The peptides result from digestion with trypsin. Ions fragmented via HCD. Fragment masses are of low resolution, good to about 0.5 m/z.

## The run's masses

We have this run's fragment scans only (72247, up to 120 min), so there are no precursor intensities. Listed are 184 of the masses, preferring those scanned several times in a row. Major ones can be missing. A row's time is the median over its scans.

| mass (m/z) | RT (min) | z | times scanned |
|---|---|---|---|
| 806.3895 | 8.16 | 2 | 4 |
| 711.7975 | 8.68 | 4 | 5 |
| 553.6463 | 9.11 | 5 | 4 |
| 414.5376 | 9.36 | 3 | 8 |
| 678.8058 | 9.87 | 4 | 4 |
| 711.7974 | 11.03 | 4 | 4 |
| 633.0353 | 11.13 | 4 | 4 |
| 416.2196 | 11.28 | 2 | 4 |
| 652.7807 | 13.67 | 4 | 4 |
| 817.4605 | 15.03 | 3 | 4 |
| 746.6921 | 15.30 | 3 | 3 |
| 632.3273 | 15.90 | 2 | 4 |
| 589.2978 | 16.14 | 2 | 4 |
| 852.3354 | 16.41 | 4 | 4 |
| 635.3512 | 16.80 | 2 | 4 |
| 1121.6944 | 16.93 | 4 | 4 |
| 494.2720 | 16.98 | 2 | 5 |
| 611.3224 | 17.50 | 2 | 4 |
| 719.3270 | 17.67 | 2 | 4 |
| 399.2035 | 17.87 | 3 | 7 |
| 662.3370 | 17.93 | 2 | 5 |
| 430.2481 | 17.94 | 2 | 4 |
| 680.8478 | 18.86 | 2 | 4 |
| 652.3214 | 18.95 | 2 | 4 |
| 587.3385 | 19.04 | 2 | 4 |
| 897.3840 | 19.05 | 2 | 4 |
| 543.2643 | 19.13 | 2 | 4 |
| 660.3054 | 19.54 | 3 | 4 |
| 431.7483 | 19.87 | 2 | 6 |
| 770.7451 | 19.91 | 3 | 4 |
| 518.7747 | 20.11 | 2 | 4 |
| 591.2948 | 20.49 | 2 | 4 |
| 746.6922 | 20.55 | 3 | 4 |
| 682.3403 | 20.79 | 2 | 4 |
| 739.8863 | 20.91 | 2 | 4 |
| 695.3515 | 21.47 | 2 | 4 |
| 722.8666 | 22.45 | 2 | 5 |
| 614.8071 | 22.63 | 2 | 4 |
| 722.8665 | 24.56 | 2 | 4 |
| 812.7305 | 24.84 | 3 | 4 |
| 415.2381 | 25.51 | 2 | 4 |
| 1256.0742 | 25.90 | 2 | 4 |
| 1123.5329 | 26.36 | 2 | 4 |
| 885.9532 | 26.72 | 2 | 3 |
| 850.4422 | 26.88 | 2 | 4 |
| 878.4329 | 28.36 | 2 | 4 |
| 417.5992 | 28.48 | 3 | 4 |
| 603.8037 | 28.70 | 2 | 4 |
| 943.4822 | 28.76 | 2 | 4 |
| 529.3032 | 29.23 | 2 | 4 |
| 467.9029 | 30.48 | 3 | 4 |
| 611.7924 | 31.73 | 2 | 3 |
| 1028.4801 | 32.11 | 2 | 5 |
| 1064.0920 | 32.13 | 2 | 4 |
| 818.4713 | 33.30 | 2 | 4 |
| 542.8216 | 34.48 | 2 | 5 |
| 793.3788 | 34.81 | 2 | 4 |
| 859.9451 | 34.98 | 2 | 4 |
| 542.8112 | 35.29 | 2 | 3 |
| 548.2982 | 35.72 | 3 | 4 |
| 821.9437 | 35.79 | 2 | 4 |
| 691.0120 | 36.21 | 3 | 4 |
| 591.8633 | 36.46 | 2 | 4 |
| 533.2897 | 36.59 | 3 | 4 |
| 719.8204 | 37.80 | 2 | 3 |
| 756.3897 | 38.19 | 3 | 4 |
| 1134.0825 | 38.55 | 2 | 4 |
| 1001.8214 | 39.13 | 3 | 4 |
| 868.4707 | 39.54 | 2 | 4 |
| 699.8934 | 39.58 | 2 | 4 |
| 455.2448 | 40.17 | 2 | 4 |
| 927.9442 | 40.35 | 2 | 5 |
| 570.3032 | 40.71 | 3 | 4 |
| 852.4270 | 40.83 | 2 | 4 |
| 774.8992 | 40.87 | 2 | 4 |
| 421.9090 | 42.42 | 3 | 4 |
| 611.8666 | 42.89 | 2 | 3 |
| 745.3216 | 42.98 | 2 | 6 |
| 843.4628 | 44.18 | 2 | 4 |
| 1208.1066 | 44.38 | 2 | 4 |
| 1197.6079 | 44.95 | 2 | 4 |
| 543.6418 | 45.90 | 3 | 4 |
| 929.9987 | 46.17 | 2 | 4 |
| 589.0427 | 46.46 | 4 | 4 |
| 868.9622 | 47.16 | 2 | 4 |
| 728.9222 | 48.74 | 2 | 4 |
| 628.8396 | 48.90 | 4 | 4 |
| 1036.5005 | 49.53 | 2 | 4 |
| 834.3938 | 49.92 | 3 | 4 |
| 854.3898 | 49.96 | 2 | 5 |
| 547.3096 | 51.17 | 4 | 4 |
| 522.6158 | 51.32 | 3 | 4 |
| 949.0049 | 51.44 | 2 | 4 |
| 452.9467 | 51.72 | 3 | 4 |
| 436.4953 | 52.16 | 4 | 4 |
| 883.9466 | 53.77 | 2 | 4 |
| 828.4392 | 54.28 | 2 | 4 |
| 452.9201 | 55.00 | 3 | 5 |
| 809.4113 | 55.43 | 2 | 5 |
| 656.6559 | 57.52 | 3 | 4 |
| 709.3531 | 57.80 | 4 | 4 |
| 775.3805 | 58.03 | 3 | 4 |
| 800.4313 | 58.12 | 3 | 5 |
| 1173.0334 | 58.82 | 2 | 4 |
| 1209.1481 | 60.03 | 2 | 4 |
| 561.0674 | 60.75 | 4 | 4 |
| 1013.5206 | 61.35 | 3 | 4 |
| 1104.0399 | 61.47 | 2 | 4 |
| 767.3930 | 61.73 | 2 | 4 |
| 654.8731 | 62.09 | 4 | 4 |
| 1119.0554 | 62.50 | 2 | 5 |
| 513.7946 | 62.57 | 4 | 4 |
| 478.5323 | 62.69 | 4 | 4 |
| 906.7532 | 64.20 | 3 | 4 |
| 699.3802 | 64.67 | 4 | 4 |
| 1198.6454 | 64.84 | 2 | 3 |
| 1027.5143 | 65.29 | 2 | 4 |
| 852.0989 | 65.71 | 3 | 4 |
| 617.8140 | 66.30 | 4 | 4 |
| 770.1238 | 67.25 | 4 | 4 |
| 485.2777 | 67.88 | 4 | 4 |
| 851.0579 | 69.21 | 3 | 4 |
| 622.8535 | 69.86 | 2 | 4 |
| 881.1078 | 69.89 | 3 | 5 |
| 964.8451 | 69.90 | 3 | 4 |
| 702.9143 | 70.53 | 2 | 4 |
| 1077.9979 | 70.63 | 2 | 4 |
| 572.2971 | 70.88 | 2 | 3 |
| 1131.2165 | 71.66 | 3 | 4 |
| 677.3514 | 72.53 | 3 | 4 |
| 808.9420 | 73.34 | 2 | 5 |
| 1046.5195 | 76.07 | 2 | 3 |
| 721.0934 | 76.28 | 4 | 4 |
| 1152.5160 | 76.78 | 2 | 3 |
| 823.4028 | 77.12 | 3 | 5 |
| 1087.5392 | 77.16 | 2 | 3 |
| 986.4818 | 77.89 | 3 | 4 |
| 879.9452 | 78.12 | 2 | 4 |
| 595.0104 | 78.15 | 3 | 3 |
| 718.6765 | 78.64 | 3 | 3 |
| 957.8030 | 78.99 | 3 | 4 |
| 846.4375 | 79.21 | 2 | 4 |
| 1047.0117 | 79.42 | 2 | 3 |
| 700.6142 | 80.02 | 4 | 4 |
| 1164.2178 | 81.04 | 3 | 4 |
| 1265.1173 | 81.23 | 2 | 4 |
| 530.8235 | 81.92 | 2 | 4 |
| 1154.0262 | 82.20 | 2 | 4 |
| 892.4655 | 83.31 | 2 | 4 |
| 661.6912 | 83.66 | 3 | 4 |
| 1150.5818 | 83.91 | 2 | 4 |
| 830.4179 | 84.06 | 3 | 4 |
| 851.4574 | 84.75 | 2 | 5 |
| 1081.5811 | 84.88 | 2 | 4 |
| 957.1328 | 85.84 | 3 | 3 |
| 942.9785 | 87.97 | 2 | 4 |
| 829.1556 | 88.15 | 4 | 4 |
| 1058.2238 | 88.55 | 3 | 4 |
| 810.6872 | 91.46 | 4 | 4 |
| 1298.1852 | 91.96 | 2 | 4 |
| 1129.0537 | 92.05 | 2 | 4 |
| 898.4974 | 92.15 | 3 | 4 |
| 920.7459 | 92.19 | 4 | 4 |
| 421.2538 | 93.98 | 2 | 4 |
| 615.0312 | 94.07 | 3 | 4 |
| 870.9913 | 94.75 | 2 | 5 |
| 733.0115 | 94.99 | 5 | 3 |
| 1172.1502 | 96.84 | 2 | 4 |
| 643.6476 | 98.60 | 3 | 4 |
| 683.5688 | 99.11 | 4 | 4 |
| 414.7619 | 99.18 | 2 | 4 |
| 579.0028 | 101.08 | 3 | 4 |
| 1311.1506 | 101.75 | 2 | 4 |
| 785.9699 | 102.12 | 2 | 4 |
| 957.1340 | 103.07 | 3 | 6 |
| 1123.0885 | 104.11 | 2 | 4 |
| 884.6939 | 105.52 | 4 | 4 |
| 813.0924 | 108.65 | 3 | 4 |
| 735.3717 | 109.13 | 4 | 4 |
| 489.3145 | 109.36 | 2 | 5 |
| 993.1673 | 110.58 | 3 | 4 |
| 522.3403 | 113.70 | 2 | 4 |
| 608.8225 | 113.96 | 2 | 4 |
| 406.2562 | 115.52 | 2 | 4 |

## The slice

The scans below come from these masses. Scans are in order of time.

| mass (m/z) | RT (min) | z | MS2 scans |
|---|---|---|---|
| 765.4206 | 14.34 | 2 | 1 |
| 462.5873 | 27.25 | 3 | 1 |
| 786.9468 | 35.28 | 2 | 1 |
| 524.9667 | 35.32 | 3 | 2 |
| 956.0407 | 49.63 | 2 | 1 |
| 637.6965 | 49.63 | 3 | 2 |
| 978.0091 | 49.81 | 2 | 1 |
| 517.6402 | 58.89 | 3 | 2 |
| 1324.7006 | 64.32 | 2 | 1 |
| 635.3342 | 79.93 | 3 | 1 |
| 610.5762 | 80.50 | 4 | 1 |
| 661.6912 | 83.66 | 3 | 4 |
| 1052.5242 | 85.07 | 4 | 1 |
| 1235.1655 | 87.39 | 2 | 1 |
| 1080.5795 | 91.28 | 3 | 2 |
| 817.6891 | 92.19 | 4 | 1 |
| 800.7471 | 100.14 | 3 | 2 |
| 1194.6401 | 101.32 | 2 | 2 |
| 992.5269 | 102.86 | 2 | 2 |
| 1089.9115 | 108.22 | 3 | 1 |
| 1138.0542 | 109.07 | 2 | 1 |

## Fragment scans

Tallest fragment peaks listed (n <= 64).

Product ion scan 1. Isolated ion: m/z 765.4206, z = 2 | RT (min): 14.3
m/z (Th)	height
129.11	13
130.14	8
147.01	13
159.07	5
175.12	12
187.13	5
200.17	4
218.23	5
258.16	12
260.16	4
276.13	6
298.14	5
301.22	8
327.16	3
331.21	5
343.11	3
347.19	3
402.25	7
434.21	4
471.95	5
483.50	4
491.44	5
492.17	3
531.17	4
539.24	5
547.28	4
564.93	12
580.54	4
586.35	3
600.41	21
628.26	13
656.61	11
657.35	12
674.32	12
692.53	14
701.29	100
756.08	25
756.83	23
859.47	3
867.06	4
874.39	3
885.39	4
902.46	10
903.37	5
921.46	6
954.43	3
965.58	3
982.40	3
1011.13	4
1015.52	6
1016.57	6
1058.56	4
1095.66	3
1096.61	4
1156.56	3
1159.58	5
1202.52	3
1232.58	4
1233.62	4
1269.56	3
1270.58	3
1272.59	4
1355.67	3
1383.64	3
Likeliest peptide: AWLTHRHPEALAK [0.99]
Annotated peaks:
* 756.08 = precursor-H2O^2
* 600.41 = b10^2
* 692.53 = b12^2
* 147.01 = y1
* 129.11 = y1-H2O
* 628.26 = y6
* 258.16 = b2
* 564.93 = b9^2
* 902.46 = b7
* 402.25 = y4
* 921.46 = y8
* 218.23 = y2
* 1159.58 = y10
* 331.21 = y3
* 159.07 = imm W
* 885.39 = b7-NH3
* 1058.56 = y9
* 200.17 = y2-H2O
* 1272.59 = y11
* 580.54 = y10^2
* 531.17 = y5
* 982.40 = b8-NH3
* 1383.64 = b12
* 1355.67 = a12
* 343.11 = a3

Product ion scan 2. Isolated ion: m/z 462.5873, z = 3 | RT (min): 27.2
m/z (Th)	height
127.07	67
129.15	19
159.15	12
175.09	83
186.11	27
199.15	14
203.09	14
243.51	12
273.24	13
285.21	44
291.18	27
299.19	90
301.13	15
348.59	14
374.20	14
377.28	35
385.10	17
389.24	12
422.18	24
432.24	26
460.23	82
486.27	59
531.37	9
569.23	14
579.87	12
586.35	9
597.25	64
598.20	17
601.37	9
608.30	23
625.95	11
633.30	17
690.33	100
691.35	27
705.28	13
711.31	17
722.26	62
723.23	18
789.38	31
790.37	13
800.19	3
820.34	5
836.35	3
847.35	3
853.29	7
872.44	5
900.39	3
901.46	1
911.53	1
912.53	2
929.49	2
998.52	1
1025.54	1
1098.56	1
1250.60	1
Likeliest peptide: RMTAHVGFPTLR [0.99]
Annotated peaks:
* 690.33 = y6
* 299.19 = b5^2
* 175.09 = y1
* 460.23 = b4
* 597.25 = b5
* 486.27 = y4
* 377.28 = b7^2
* 789.38 = y7
* 691.35 = y6 iso1
* 432.24 = a4
* 129.15 = a1
* 598.20 = b5 iso1
* 633.30 = y5
* 301.13 = b8^3
* 348.59 = b6^2
* 569.23 = a5
* 790.37 = y7 iso1
* 389.24 = y3
* 872.44 = a8
* 900.39 = b8
* 901.46 = b8 iso1

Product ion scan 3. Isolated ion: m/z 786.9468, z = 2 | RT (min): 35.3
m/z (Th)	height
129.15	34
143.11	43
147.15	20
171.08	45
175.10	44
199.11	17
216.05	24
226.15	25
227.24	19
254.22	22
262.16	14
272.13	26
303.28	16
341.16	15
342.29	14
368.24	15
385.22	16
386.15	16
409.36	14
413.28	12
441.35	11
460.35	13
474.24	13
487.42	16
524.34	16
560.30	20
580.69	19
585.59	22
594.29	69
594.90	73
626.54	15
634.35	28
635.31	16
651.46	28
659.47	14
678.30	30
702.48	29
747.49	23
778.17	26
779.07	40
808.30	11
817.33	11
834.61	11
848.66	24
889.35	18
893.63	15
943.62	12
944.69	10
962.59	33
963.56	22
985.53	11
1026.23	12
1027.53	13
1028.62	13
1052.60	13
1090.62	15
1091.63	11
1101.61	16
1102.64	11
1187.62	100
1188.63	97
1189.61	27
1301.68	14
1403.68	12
Likeliest peptide: AVTNPQNTLFAIKR [0.99]
Annotated peaks:
* 1187.62 = y10
* 594.29 = b6-NH3 or y10^2
* 171.08 = b2
* 175.10 = y1
* 143.11 = a2
* 962.59 = y8
* 651.46 = y11^2
* 634.35 = y5
* 272.13 = b3
* 778.17 = precursor-H2O^2
* 848.66 = y7
* 747.49 = y6
* 963.56 = y8 iso1
* 254.22 = b3-H2O
* 386.15 = b4
* 487.42 = y4
* 303.28 = y2
* 1090.62 = y9
* 368.24 = b4-H2O
* 1301.68 = y11
* 808.30 = b8-H2O
* 1091.63 = y9 iso1

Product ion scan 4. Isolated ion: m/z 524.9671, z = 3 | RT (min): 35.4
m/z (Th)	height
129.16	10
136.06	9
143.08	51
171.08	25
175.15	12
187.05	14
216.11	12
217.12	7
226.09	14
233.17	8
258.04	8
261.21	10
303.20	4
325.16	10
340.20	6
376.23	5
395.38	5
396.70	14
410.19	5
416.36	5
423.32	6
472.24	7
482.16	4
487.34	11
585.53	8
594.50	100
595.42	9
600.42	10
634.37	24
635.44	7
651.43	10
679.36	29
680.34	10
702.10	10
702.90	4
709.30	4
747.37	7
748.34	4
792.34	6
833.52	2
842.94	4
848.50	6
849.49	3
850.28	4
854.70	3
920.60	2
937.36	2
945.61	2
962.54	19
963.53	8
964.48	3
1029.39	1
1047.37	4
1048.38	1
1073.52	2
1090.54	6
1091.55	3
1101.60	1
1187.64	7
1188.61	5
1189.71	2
Same neutral mass as scan 3, in a different charge state and at about the same time. The peaks in common include that scan's y4, y5, y6, y7, y8, y9, y10 and y11^2.
Likeliest peptide: AVTNPQNTLFAIKR [0.99]
Annotated peaks:
* 594.50 = y10^2
* 143.08 = a2
* 171.08 = b2
* 634.37 = y5
* 962.54 = y8
* 396.70 = y10^3
* 175.15 = y1
* 487.34 = y4
* 651.43 = y11^2
* 702.10 = y12^2
* 585.53 = y10-H2O^2
* 963.53 = y8 iso1
* 635.44 = y5 iso1
* 747.37 = y6
* 1187.64 = y10
* 848.50 = y7
* 1090.54 = y9
* 1188.61 = y10 iso1
* 416.36 = y3
* 748.34 = y6 iso1
* 303.20 = y2
* 849.49 = y7 iso1
* 1091.55 = y9 iso1
* 945.61 = y8-NH3

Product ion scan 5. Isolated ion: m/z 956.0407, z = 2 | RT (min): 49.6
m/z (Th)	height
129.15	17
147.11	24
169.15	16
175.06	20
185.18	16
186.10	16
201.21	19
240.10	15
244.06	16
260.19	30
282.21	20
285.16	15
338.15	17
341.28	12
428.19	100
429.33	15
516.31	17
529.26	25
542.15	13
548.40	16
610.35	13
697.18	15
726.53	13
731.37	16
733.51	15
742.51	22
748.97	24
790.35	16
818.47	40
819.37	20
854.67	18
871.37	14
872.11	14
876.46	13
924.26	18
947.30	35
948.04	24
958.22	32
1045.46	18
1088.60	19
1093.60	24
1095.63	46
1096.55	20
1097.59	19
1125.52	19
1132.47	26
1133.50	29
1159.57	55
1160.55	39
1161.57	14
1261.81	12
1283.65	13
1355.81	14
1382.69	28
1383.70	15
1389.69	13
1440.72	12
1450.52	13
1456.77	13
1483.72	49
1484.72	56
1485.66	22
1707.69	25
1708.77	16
Likeliest peptide: RSPAAFTSPPIGTVTPALK [0.99]
Annotated peaks:
* 428.19 = y4
* 1484.72 = b15 iso1
* 1483.72 = b15
* 818.47 = b8
* 947.30 = precursor-H2O^2
* 260.19 = y2
* 1382.69 = b14
* 529.26 = y5
* 1093.60 = y11
* 147.11 = y1
* 742.51 = b15^2
* 819.37 = b8 iso1
* 1125.52 = b11
* 129.15 = a1 or y1-H2O
* 790.35 = a8
* 244.06 = b2
* 731.37 = b7
* 1383.70 = b14 iso1
* 429.33 = y4 iso1
* 1283.65 = b13
* 610.35 = y6-H2O
* 341.28 = b3

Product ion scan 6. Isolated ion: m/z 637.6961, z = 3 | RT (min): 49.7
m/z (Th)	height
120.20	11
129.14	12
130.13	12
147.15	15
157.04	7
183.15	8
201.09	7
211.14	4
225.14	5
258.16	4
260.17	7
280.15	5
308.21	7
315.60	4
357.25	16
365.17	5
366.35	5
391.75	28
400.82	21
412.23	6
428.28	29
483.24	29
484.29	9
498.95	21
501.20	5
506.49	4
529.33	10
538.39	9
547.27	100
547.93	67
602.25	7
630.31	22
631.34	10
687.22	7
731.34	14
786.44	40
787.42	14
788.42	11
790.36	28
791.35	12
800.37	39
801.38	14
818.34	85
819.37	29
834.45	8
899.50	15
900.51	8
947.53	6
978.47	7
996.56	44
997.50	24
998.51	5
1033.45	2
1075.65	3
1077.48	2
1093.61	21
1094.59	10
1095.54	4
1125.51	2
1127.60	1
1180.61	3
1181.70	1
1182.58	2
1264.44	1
The same neutral mass as scan 5, in a different charge state and at about the same time. The peaks in common include scan 5's b7, b8, b11, y1, y2, y4, y5 and y11.
Likeliest peptide: RSPAAFTSPPIGTVTPALK [0.99]
Annotated peaks:
* 547.27 = y11^2
* 818.34 = b8
* 996.56 = y10
* 786.44 = y8
* 800.37 = b8-H2O
* 483.24 = b5
* 819.37 = b8 iso1
* 428.28 = y4
* 790.36 = a8
* 997.50 = y10 iso1
* 630.31 = b6
* 1093.61 = y11
* 498.95 = y10^2
* 899.50 = y9
* 147.15 = y1
* 731.34 = b7
* 787.42 = y8 iso1
* 129.14 = a1 or y1-H2O
* 120.20 = imm F
* 1094.59 = y11 iso1
* 631.34 = b6 iso1
* 529.33 = y5
* 538.39 = y11-H2O^2
* 484.29 = b5 iso1
* 834.45 = y17^2
* 900.51 = y9 iso1
* 978.47 = y10-H2O
* 260.17 = y2
* 412.23 = b4
* 366.35 = b7^2
* 365.17 = y7^2
* 315.60 = b6^2
* 1075.65 = y11-H2O
* 1180.61 = y12
* 1125.51 = b11
* 1182.58 = b12
* 1181.70 = y12 iso1

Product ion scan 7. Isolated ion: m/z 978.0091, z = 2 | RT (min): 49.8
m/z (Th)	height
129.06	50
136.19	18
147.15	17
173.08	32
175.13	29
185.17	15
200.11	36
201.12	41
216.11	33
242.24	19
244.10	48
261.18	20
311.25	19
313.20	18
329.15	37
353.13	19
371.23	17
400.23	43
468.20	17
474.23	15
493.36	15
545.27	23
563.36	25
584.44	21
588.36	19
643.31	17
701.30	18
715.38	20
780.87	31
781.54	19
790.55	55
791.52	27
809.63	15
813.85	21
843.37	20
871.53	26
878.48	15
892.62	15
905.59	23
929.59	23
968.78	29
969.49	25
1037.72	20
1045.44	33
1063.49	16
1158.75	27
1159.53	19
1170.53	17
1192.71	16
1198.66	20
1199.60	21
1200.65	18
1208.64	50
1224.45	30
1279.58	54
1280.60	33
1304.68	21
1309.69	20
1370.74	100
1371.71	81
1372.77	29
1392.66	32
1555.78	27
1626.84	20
Likeliest peptide: NTLAYLAYSDKVVEGSPK [0.99]
Annotated peaks:
* 1279.58 = y12
* 129.06 = y1-H2O
* 1208.64 = y11
* 244.10 = y2
* 400.23 = b4
* 329.15 = b3
* 1045.44 = y10
* 1280.60 = y12 iso1
* 216.11 = b2
* 1392.66 = y13
* 968.78 = precursor-H2O^2
* 1555.78 = y14
* 563.36 = b5
* 545.27 = b5-H2O
* 813.85 = y15^2
* 1626.84 = y15
* 715.38 = y7
* 843.37 = y8
* 311.25 = b3-H2O
* 136.19 = imm Y
* 313.20 = y3-H2O
* 371.23 = y4-NH3
* 147.15 = y1

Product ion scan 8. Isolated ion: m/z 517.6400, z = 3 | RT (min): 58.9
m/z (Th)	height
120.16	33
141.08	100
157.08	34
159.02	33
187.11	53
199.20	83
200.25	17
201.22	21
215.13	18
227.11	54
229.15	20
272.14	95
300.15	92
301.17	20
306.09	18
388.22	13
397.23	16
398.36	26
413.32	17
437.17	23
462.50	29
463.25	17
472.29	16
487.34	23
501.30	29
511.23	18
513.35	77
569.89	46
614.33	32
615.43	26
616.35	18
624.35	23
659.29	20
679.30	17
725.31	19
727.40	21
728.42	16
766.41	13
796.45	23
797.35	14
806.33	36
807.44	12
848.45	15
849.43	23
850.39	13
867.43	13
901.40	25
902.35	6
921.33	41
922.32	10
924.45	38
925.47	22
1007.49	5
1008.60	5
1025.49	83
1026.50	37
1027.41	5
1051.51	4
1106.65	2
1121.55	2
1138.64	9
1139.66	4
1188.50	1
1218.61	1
Likeliest peptide: LWLITGAATHVQLK [0.99]
Annotated peaks:
* 272.14 = a2
* 300.15 = b2
* 1025.49 = y10
* 513.35 = y10^2
* 569.89 = y11^2
* 924.45 = y9
* 1026.50 = y10 iso1
* 159.02 = imm W
* 796.45 = y7
* 487.34 = y4
* 624.35 = y5
* 925.47 = y9 iso1
* 725.31 = y6
* 463.25 = y9^2
* 413.32 = b3
* 797.35 = y7 iso1
* 867.43 = y8
* 388.22 = y3
* 1138.64 = y11
* 1007.49 = y10-H2O
* 1139.66 = y11 iso1
* 1121.55 = y11-NH3

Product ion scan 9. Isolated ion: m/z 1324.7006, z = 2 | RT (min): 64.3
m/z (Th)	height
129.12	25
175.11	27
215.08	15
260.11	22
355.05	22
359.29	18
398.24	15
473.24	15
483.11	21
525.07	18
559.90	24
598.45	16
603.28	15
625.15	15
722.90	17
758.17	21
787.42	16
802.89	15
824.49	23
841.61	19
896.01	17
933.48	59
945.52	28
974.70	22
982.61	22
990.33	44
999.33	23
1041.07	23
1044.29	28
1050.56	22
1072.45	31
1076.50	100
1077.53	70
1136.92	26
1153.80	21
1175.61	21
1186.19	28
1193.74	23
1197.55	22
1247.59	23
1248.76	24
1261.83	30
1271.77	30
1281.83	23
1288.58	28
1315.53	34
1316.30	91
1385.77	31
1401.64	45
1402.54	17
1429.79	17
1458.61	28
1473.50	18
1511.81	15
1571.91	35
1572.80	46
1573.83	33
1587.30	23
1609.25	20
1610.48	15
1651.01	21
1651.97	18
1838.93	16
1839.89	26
Likeliest peptide: YVEAVGREGDVLLGISTSGNSANVIK [0.99]
Annotated peaks:
* 1076.50 = b10
* 933.48 = a9
* 1572.80 = y16
* 1401.64 = b13
* 990.33 = y10
* 1571.91 = b15
* 1315.53 = precursor-H2O^2
* 1573.83 = y16 iso1
* 1288.58 = b12
* 1458.61 = b14
* 129.12 = y1-H2O
* 1247.59 = y13
* 1193.74 = y24^2
* 260.11 = y2
* 1175.61 = b11
* 758.17 = b7-NH3
* 359.29 = y3
* 1402.54 = b13 iso1
* 473.24 = y4

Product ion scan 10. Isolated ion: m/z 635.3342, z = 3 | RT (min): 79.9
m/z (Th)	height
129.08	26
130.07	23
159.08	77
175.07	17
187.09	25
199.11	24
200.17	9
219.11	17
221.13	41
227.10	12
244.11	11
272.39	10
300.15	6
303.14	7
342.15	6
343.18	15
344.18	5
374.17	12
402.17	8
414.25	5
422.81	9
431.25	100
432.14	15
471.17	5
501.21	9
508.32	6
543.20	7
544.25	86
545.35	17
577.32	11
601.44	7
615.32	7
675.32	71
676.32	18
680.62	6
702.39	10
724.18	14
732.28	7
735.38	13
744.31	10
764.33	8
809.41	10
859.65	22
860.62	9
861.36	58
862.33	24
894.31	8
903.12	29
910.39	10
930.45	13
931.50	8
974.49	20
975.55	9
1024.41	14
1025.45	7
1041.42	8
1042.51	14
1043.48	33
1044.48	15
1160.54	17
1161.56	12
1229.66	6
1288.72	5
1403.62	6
Likeliest peptide: VSTNVDKWLWMLGAQR [0.99]
Annotated peaks:
* 431.25 = y4
* 544.25 = y5
* 159.08 = imm W
* 675.32 = y6
* 861.36 = y7
* 1043.48 = b9
* 903.12 = y15^2
* 187.09 = b2
* 862.33 = y7 iso1
* 859.65 = y14^2
* 974.49 = y8
* 676.32 = y6 iso1
* 545.35 = y5 iso1
* 1160.54 = y9
* 175.07 = y1
* 432.14 = y4 iso1
* 1044.48 = b9 iso1
* 930.45 = b8
* 374.17 = y3
* 1161.56 = y9 iso1
* 744.31 = b7
* 809.41 = y13^2
* 702.39 = y11^2
* 501.21 = b5
* 975.55 = y8 iso1
* 931.50 = b8 iso1
* 402.17 = b4
* 615.32 = b10^2
* 303.14 = y2
* 1229.66 = b10
* 1403.62 = y11
* 414.25 = y4-NH3
* 1288.72 = y10

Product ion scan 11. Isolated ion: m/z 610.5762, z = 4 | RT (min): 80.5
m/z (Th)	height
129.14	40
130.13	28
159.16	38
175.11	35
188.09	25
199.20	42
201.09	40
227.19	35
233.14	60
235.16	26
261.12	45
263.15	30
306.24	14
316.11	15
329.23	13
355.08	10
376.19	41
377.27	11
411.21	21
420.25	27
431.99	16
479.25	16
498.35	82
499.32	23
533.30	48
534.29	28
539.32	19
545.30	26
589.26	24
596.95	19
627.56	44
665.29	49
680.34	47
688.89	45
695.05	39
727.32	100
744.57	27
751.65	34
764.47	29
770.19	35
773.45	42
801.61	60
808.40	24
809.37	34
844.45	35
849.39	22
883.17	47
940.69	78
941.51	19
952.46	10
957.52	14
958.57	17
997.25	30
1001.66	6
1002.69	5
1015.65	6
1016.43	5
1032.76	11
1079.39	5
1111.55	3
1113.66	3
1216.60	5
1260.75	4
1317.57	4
Likeliest peptide: MEDALDNYVIRGVTHNIPLLR [0.99]
Annotated peaks:
* 727.32 = y19^3
* 498.35 = y4
* 940.69 = y16^2
* 233.14 = a2
* 665.29 = y17^3
* 680.34 = b12-H2O^2 or b18^3
* 883.17 = y15^2
* 261.12 = b2
* 688.89 = y18^3
* 627.56 = y16^3
* 376.19 = b3
* 695.05 = y12^2
* 844.45 = y7-H2O
* 175.11 = y1
* 770.19 = y20^3
* 997.25 = y17^2
* 744.57 = y13^2
* 589.26 = y15^3
* 499.32 = y4 iso1
* 849.39 = b15-NH3^2 or b15-H2O^2
* 431.99 = y7^2
* 306.24 = y5^2
* 1032.76 = y18^2
* 377.27 = b3 iso1
* 952.46 = b8

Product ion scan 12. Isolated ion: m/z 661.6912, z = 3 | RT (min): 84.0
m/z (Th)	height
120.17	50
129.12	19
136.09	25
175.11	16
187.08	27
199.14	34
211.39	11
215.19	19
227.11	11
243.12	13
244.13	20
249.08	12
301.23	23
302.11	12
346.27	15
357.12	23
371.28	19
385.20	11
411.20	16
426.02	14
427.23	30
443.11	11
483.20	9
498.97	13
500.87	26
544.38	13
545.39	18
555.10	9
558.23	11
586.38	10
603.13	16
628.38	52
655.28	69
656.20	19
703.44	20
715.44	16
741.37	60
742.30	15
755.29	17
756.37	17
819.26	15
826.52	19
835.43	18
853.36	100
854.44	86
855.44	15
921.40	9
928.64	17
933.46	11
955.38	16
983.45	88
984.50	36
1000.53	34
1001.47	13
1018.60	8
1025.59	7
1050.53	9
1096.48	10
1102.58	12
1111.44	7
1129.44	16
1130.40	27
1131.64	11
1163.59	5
Likeliest peptide: [Acetyl]-TKLNELLEFPTPFTYK [0.70]; TK[Acetyl]LNELLEFPTPFTYK [0.10]; other [0.20]
The fragments leave the site open.
Annotated peaks, taking the likeliest candidate:
* 853.36 = y7
* 983.45 = b8
* 655.28 = y5
* 741.37 = b6
* 628.38 = b5
* 120.17 = imm F
* 984.50 = b8 iso1
* 1000.53 = y8
* 427.23 = y7^2
* 1130.40 = b9
* 500.87 = y8^2
* 136.09 = imm Y
* 357.12 = a3
* 244.13 = a2
* 656.20 = y5 iso1
* 371.28 = b6^2
* 835.43 = y7-H2O
* 756.37 = y6
* 411.20 = y3
* 1129.44 = y9
* 742.30 = b6 iso1
* 1001.47 = y8 iso1
* 385.20 = b3
* 558.23 = y4
* 483.20 = b8-H2O^2
* 1111.44 = y9-H2O

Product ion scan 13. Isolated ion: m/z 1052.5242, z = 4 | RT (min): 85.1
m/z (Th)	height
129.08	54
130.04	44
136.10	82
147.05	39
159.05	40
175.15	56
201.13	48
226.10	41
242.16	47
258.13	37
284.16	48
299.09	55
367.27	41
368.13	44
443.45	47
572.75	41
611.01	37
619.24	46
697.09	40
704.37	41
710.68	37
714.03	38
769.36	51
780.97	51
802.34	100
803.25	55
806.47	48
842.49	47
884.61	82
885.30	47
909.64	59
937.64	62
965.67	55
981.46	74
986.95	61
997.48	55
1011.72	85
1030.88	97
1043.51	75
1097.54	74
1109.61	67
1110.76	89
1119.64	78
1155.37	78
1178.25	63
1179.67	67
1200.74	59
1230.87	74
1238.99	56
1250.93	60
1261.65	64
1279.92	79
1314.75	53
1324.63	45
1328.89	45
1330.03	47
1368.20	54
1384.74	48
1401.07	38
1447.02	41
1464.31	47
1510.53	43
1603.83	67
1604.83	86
Likeliest peptide: unidentified

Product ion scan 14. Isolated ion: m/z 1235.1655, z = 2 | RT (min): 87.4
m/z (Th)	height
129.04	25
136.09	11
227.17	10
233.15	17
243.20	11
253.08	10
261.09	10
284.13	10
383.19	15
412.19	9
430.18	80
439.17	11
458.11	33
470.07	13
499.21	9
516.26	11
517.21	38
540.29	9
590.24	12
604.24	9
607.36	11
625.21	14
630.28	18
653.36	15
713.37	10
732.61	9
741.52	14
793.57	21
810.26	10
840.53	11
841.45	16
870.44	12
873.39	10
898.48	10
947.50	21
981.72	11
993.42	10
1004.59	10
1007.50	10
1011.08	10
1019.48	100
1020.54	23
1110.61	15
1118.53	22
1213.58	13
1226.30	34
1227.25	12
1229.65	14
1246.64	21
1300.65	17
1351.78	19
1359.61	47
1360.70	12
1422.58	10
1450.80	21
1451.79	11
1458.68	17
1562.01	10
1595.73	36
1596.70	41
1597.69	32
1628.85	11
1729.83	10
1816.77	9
Likeliest peptide: [Formyl]-NKPATLSTGLVIQVPEYLSPGEK [0.45]; NKPAT[Formyl]LSTGLVIQVPEYLSPGEK [0.10]; NK[Formyl]PATLSTGLVIQVPEYLSPGEK [0.05]; other [0.40]
The fragments leave the site open.
Annotated peaks, taking the likeliest candidate:
* 1019.48 = y9
* 430.18 = y4
* 1359.61 = y12
* 517.21 = y5
* 1226.30 = precursor-H2O^2
* 129.04 = y1-H2O
* 1020.54 = y9 iso1
* 1118.53 = y10
* 1246.64 = y11
* 1450.80 = b14
* 1351.78 = b13
* 630.28 = y6
* 1458.68 = y13
* 841.45 = b8
* 653.36 = b6
* 1110.61 = b11
* 1229.65 = y11-NH3
* 1360.70 = y12 iso1
* 870.44 = a9
* 136.09 = imm Y
* 1451.79 = b14 iso1
* 1628.85 = y15
* 243.20 = a2
* 439.17 = b4
* 1729.83 = y16
* 993.42 = b10-H2O
* 898.48 = b9
* 253.08 = b2-H2O
* 540.29 = b5
* 499.21 = y5-H2O
* 412.19 = y4-H2O

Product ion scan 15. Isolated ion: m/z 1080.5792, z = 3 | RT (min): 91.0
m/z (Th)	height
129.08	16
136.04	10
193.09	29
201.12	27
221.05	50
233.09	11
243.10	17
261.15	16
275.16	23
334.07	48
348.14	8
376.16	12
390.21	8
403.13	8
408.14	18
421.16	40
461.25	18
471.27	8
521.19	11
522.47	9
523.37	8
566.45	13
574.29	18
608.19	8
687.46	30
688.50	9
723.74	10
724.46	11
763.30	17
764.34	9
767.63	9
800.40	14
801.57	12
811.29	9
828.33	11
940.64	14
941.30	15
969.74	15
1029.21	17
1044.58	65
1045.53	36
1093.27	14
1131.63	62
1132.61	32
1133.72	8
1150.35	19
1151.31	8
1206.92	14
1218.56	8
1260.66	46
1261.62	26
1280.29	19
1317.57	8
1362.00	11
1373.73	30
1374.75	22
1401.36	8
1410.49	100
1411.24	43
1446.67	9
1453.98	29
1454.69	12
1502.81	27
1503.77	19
Likeliest peptide: GYLSPYFINKPETGAVELESPFILLADKK [0.99]
Annotated peaks:
* 1410.49 = y25^2
* 1044.58 = y9
* 1131.63 = y10
* 221.05 = b2
* 334.07 = b3
* 1260.66 = y11
* 421.16 = b4
* 1045.53 = y9 iso1
* 1132.61 = y10 iso1
* 1373.73 = y12
* 687.46 = y6
* 193.09 = a2
* 1453.98 = y26^2
* 1502.81 = y13
* 1261.62 = y11 iso1
* 275.16 = y2
* 1374.75 = y12 iso1
* 1280.29 = y23^2
* 1150.35 = y21^2
* 1503.77 = y13 iso1
* 574.29 = y5
* 461.25 = y4
* 1029.21 = y19^2
* 129.08 = y1-H2O
* 941.30 = b8
* 969.74 = y26^3
* 1206.92 = y22^2
* 1093.27 = y20^2
* 940.64 = y25^3
* 800.40 = y7
* 566.45 = y10^2
* 1362.00 = y24^2
* 828.33 = b7
* 136.04 = imm Y
* 688.50 = y6 iso1
* 1401.36 = y25-H2O^2
* 390.21 = y3
* 403.13 = b4-H2O

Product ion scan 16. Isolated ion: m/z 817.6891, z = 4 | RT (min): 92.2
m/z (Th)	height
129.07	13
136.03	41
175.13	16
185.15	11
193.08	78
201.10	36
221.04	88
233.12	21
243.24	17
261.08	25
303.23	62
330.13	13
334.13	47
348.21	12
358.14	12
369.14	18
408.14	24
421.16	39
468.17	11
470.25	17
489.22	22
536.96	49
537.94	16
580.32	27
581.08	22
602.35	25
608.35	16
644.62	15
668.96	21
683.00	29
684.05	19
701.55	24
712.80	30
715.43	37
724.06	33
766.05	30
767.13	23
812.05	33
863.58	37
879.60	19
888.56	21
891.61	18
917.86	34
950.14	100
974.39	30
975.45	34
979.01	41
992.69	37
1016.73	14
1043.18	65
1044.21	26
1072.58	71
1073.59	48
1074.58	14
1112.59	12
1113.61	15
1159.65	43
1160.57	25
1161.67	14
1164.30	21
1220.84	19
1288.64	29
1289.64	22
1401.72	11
Compared with scan 15, the neutral mass is about 28.01 Da heavier. Shared peaks include that scan's b2, b3 and b4. Moved by the same mass: that scan's y2 to 303.23, y4 to 489.22, y5 to 602.35, y6 to 715.43, y9 to 1072.58.
Likeliest peptide: GYLSPYFINKPETGAVELESPFILLADK[Formyl]K [0.85]; other [0.15]
Annotated peaks:
* 950.14 = y25^3
* 221.04 = b2
* 193.08 = a2
* 1072.58 = y9
* 1043.18 = y19^2
* 303.23 = y2
* 536.96 = y9^2
* 1073.59 = y9 iso1
* 334.13 = b3
* 1159.65 = y10
* 979.01 = y26^3
* 136.03 = imm Y
* 421.16 = b4
* 715.43 = y6
* 917.86 = y24^3
* 975.45 = y8
* 766.05 = y13^2
* 1288.64 = y11
* 580.32 = y10^2
* 602.35 = y5
* 1160.57 = y10 iso1
* 701.55 = y12^2
* 1289.64 = y11 iso1
* 489.22 = y4
* 1164.30 = y21^2
* 1220.84 = y22^2 or b22^2
* 879.60 = y16^2
* 1016.73 = y27^3
* 129.07 = y1-H2O
* 358.14 = y6^2
* 1401.72 = y12

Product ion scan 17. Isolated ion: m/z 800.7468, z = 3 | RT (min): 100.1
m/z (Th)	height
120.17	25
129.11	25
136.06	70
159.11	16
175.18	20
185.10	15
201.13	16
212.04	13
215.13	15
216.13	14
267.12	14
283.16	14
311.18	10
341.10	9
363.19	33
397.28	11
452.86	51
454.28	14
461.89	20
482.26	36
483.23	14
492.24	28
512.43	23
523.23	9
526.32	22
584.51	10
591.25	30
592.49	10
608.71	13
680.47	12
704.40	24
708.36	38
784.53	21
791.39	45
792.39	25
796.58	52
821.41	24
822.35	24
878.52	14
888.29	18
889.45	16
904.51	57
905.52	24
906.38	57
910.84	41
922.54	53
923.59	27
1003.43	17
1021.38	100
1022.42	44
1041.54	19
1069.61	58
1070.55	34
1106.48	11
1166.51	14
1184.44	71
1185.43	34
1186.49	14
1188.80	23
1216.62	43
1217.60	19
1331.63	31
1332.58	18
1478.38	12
Likeliest peptide: LRIVPELTFFYDN[Deamidated]SLVEGMR [0.98]
Annotated peaks:
* 1021.38 = y9
* 1184.44 = y10
* 136.06 = imm Y
* 1069.61 = b9
* 904.51 = b8-H2O
* 906.38 = y8
* 922.54 = b8
* 796.58 = b13-H2O^2
* 791.39 = y7
* 1022.42 = y9 iso1
* 1216.62 = b10
* 708.36 = b6
* 482.26 = b4
* 1070.55 = b9 iso1
* 1185.43 = y10 iso1
* 363.19 = y3
* 1331.63 = y11
* 591.25 = y5
* 492.24 = y4
* 923.59 = b8 iso1
* 792.39 = y7 iso1
* 120.17 = imm F
* 704.40 = y6
* 821.41 = b7
* 461.89 = b8^2
* 175.18 = y1
* 1217.60 = b10 iso1
* 888.29 = y8-H2O
* 1332.58 = y11 iso1
* 1003.43 = y9-H2O
* 1166.51 = y10-H2O
* 483.23 = b4 iso1
* 608.71 = b10^2

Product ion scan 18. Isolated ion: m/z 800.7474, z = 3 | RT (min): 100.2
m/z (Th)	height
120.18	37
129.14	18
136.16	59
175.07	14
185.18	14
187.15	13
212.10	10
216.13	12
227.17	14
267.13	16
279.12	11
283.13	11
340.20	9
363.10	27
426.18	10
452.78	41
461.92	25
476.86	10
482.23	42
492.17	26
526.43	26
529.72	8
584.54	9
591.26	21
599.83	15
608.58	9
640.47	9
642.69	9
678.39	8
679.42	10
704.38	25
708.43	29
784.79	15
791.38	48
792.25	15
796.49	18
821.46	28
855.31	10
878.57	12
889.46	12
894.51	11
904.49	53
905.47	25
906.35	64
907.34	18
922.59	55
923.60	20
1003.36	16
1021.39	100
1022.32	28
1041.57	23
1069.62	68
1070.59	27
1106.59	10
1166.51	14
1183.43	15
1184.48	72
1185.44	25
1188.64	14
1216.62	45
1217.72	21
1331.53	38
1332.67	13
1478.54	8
The same precursor as scan 17 and at about the same time. Recurring here: that scan's y4, y5, y6, y7, y8, y9, y10 and y11.
Likeliest peptide: LRIVPELTFFYDN[Deamidated]SLVEGMR [0.98]
Annotated peaks:
* 1021.39 = y9
* 1184.48 = y10
* 1069.62 = b9
* 906.35 = y8
* 136.16 = imm Y
* 922.59 = b8
* 904.49 = b8-H2O
* 791.38 = y7
* 1216.62 = b10
* 482.23 = b4
* 1331.53 = y11
* 120.18 = imm F
* 708.43 = b6
* 1022.32 = y9 iso1
* 821.46 = b7
* 363.10 = y3
* 1070.59 = b9 iso1
* 492.17 = y4
* 704.38 = y6
* 461.92 = b8^2
* 1185.44 = y10 iso1
* 1041.57 = a9
* 1217.72 = b10 iso1
* 591.26 = y5
* 923.60 = b8 iso1
* 907.34 = y8 iso1
* 796.49 = b13-H2O^2
* 1003.36 = y9-H2O
* 792.25 = y7 iso1
* 599.83 = b10-H2O^2
* 175.07 = y1
* 1166.51 = y10-H2O
* 1332.67 = y11 iso1
* 889.46 = y8-NH3
* 894.51 = a8
* 1478.54 = y12

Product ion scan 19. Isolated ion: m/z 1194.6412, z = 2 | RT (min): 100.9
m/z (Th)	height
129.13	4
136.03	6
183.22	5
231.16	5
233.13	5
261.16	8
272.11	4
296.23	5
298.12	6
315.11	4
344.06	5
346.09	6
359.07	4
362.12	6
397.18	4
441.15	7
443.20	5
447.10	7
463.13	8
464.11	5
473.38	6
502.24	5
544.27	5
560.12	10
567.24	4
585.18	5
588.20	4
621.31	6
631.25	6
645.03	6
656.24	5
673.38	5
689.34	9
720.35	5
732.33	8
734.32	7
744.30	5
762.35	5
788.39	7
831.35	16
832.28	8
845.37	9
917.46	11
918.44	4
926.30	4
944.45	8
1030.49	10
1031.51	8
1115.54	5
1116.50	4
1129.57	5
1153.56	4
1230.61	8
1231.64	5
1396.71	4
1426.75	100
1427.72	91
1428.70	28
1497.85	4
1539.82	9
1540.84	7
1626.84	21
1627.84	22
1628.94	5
Likeliest peptide: IFTEDGVSIPVTVIEVEANRVT [0.99]
Annotated peaks:
* 1426.75 = y13
* 1427.72 = y13 iso1
* 1627.84 = y15 iso1
* 1626.84 = y15
* 831.35 = b8-H2O
* 917.46 = y8
* 560.12 = y5
* 1030.49 = y9
* 1539.82 = y14
* 689.34 = y6
* 261.16 = b2
* 1230.61 = y11
* 944.45 = b9-H2O
* 832.28 = b8-H2O iso1
* 463.13 = a4
* 788.39 = y7
* 734.32 = a7
* 1540.84 = y14 iso1
* 362.12 = b3
* 744.30 = b7-H2O
* 233.13 = a2
* 344.06 = b3-H2O
* 762.35 = b7
* 1129.57 = y10
* 588.20 = b5-H2O
* 918.44 = y8 iso1

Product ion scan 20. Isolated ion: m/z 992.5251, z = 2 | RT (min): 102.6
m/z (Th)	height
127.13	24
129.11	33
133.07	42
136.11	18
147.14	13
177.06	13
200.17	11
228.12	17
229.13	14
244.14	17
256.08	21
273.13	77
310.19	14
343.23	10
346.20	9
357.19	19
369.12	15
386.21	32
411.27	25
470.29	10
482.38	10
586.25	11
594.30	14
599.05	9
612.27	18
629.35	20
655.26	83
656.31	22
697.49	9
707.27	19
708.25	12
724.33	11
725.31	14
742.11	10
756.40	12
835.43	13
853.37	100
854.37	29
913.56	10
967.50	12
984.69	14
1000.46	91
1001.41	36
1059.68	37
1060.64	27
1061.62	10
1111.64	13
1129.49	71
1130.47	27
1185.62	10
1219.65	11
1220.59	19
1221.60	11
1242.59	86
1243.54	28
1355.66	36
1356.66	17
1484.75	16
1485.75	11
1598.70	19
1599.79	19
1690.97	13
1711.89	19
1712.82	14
Likeliest peptide: TK[Carbamyl]LNELLEFPTPFTYK [0.90]
Annotated peaks:
* 853.37 = y7
* 1000.46 = y8
* 1242.59 = y10
* 655.26 = y5
* 273.13 = b2
* 1129.49 = y9
* 1355.66 = y11
* 1001.41 = y8 iso1
* 129.11 = y1-H2O
* 386.21 = b3
* 854.37 = y7 iso1
* 1243.54 = y10 iso1
* 1130.47 = y9 iso1
* 411.27 = y3
* 656.31 = y5 iso1
* 256.08 = b2-NH3
* 629.35 = b5
* 1599.79 = y13 iso1
* 1711.89 = y14
* 1598.70 = y13
* 612.27 = b5-NH3
* 136.11 = imm Y
* 1356.66 = y11 iso1
* 1484.75 = y12
* 369.12 = b3-NH3
* 725.31 = b6-NH3
* 310.19 = y2
* 1712.82 = y14 iso1
* 147.14 = y1
* 835.43 = y7-H2O
* 967.50 = b8-NH3
* 756.40 = y6
* 724.33 = b6-H2O
* 1485.75 = y12 iso1
* 482.38 = b4-H2O

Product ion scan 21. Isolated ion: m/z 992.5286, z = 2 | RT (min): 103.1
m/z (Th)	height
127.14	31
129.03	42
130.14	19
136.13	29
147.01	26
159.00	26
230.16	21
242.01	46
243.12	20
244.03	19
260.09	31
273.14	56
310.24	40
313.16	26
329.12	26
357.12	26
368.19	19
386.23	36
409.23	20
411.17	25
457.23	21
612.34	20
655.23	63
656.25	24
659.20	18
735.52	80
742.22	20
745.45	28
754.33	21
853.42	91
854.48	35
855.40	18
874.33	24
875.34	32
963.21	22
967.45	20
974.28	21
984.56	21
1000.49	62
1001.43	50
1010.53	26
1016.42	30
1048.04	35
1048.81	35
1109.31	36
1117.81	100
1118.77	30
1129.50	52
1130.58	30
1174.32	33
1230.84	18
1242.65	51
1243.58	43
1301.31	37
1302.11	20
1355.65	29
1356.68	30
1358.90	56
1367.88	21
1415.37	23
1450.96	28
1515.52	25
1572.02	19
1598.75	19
The same precursor as scan 20. Recurring here: scan 20's y3, y5, y7, y8, y9, y10, y11 and y13.
Likeliest peptide: TK[Carbamyl]LNELLEFPTPFTYK [0.85]; other [0.15]
Annotated peaks:
* 853.42 = y7
* 655.23 = y5
* 1000.49 = y8
* 273.14 = b2
* 1129.50 = y9
* 1242.65 = y10
* 1001.43 = y8 iso1
* 1243.58 = y10 iso1
* 129.03 = y1-H2O
* 310.24 = y2
* 386.23 = b3
* 854.48 = y7 iso1
* 1356.68 = y11 iso1
* 1130.58 = y9 iso1
* 136.13 = imm Y
* 1355.65 = y11
* 147.01 = y1
* 411.17 = y3
* 656.25 = y5 iso1
* 984.56 = b8
* 967.45 = b8-NH3
* 612.34 = b5-NH3
* 368.19 = b3-H2O
* 1598.75 = y13

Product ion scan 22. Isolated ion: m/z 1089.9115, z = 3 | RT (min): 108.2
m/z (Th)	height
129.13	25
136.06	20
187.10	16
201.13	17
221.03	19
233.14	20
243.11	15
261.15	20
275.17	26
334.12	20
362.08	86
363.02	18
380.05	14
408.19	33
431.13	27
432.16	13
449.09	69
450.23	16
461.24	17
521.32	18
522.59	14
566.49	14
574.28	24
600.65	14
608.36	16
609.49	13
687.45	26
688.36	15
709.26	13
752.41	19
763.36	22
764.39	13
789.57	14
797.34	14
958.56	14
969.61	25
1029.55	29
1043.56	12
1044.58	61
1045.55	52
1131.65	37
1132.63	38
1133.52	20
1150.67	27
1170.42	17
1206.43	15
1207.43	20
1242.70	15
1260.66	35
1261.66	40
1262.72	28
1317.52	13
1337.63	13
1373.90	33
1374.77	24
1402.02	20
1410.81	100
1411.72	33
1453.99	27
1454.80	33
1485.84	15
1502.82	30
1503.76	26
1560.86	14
Relative to scan 15, this peptide measures about 28.00 Da heavier. Recurring here: that scan's y9, y10, y10^2, y11, y12, y13, y19^2 and y26^2. Moved by the same mass: scan 15's b3 to 362.08, b4 to 449.09.
Likeliest peptide: [Formyl]-GYLSPYFINKPETGAVELESPFILLADKK [0.50]; GYLS[Formyl]PYFINKPETGAVELESPFILLADKK [0.25]; other [0.25]
The fragments leave the site open.
Annotated peaks, taking the likeliest candidate:
* 362.08 = b3
* 449.09 = b4
* 1044.58 = y9
* 1131.65 = y10
* 1260.66 = y11
* 1373.90 = y12
* 1502.82 = y13
* 1029.55 = y19^2
* 1453.99 = y26^2
* 431.13 = b4-H2O
* 1503.76 = y13 iso1
* 275.17 = y2
* 687.45 = y6
* 969.61 = y26^3 or b8
* 574.28 = y5
* 1374.77 = y12 iso1
* 334.12 = a3
* 136.06 = imm Y
* 221.03 = a2
* 363.02 = b3 iso1
* 461.24 = y4
* 450.23 = b4 iso1
* 688.36 = y6 iso1
* 1485.84 = y13-NH3
* 1242.70 = y11-H2O
* 566.49 = y10^2
* 789.57 = b14-H2O^2
* 709.26 = b6

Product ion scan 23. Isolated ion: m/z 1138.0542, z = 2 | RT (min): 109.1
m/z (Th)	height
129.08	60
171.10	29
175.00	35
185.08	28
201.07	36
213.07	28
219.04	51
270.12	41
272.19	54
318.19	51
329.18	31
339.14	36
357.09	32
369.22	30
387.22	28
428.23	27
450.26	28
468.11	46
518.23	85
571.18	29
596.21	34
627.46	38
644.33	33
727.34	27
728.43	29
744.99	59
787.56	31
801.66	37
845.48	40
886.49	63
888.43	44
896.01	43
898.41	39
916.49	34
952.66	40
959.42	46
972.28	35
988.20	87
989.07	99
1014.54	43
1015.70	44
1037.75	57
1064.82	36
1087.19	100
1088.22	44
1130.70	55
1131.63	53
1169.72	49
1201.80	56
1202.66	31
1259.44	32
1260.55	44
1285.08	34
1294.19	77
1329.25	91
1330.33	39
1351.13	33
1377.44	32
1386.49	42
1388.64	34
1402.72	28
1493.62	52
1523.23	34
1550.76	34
Likeliest peptide: TPVADSEADKETAAAALDKTNR via the M+1 peak [0.90]
Annotated peaks:
* 1087.19 = y21^2
* 989.07 = y19^2
* 518.23 = y4
* 959.42 = y9
* 888.43 = y8
* 1260.55 = y12
* 896.01 = y17^2
* 1014.54 = b10
* 1386.49 = b14
* 270.12 = a3
* 175.00 = y1
* 1388.64 = y13
* 369.22 = b4
* 171.10 = a2
* 571.18 = b6
* 728.43 = y6-H2O

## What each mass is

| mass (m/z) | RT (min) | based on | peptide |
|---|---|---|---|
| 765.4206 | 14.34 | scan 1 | AWLTHRHPEALAK |
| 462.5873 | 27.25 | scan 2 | RMTAHVGFPTLR |
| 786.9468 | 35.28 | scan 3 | AVTNPQNTLFAIKR |
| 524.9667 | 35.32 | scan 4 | AVTNPQNTLFAIKR |
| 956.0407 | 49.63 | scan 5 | RSPAAFTSPPIGTVTPALK |
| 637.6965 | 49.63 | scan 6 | RSPAAFTSPPIGTVTPALK |
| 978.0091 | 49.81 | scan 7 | NTLAYLAYSDKVVEGSPK |
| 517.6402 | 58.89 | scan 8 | LWLITGAATHVQLK |
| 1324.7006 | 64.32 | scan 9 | YVEAVGREGDVLLGISTSGNSANVIK |
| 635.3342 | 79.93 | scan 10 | VSTNVDKWLWMLGAQR |
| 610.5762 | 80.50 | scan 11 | MEDALDNYVIRGVTHNIPLLR |
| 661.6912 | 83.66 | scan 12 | [Acetyl]-TKLNELLEFPTPFTYK (uncertain) |
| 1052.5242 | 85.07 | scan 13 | not assigned |
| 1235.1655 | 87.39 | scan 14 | [Formyl]-NKPATLSTGLVIQVPEYLSPGEK (only a guess) |
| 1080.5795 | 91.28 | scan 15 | GYLSPYFINKPETGAVELESPFILLADKK |
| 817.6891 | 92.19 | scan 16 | GYLSPYFINKPETGAVELESPFILLADK[Formyl]K |
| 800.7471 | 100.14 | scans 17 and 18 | LRIVPELTFFYDN[Deamidated]SLVEGMR |
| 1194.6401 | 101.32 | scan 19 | IFTEDGVSIPVTVIEVEANRVT |
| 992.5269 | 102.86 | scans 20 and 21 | TK[Carbamyl]LNELLEFPTPFTYK |
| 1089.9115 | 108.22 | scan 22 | [Formyl]-GYLSPYFINKPETGAVELESPFILLADKK (uncertain) |
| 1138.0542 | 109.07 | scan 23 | TPVADSEADKETAAAALDKTNR via the M+1 peak |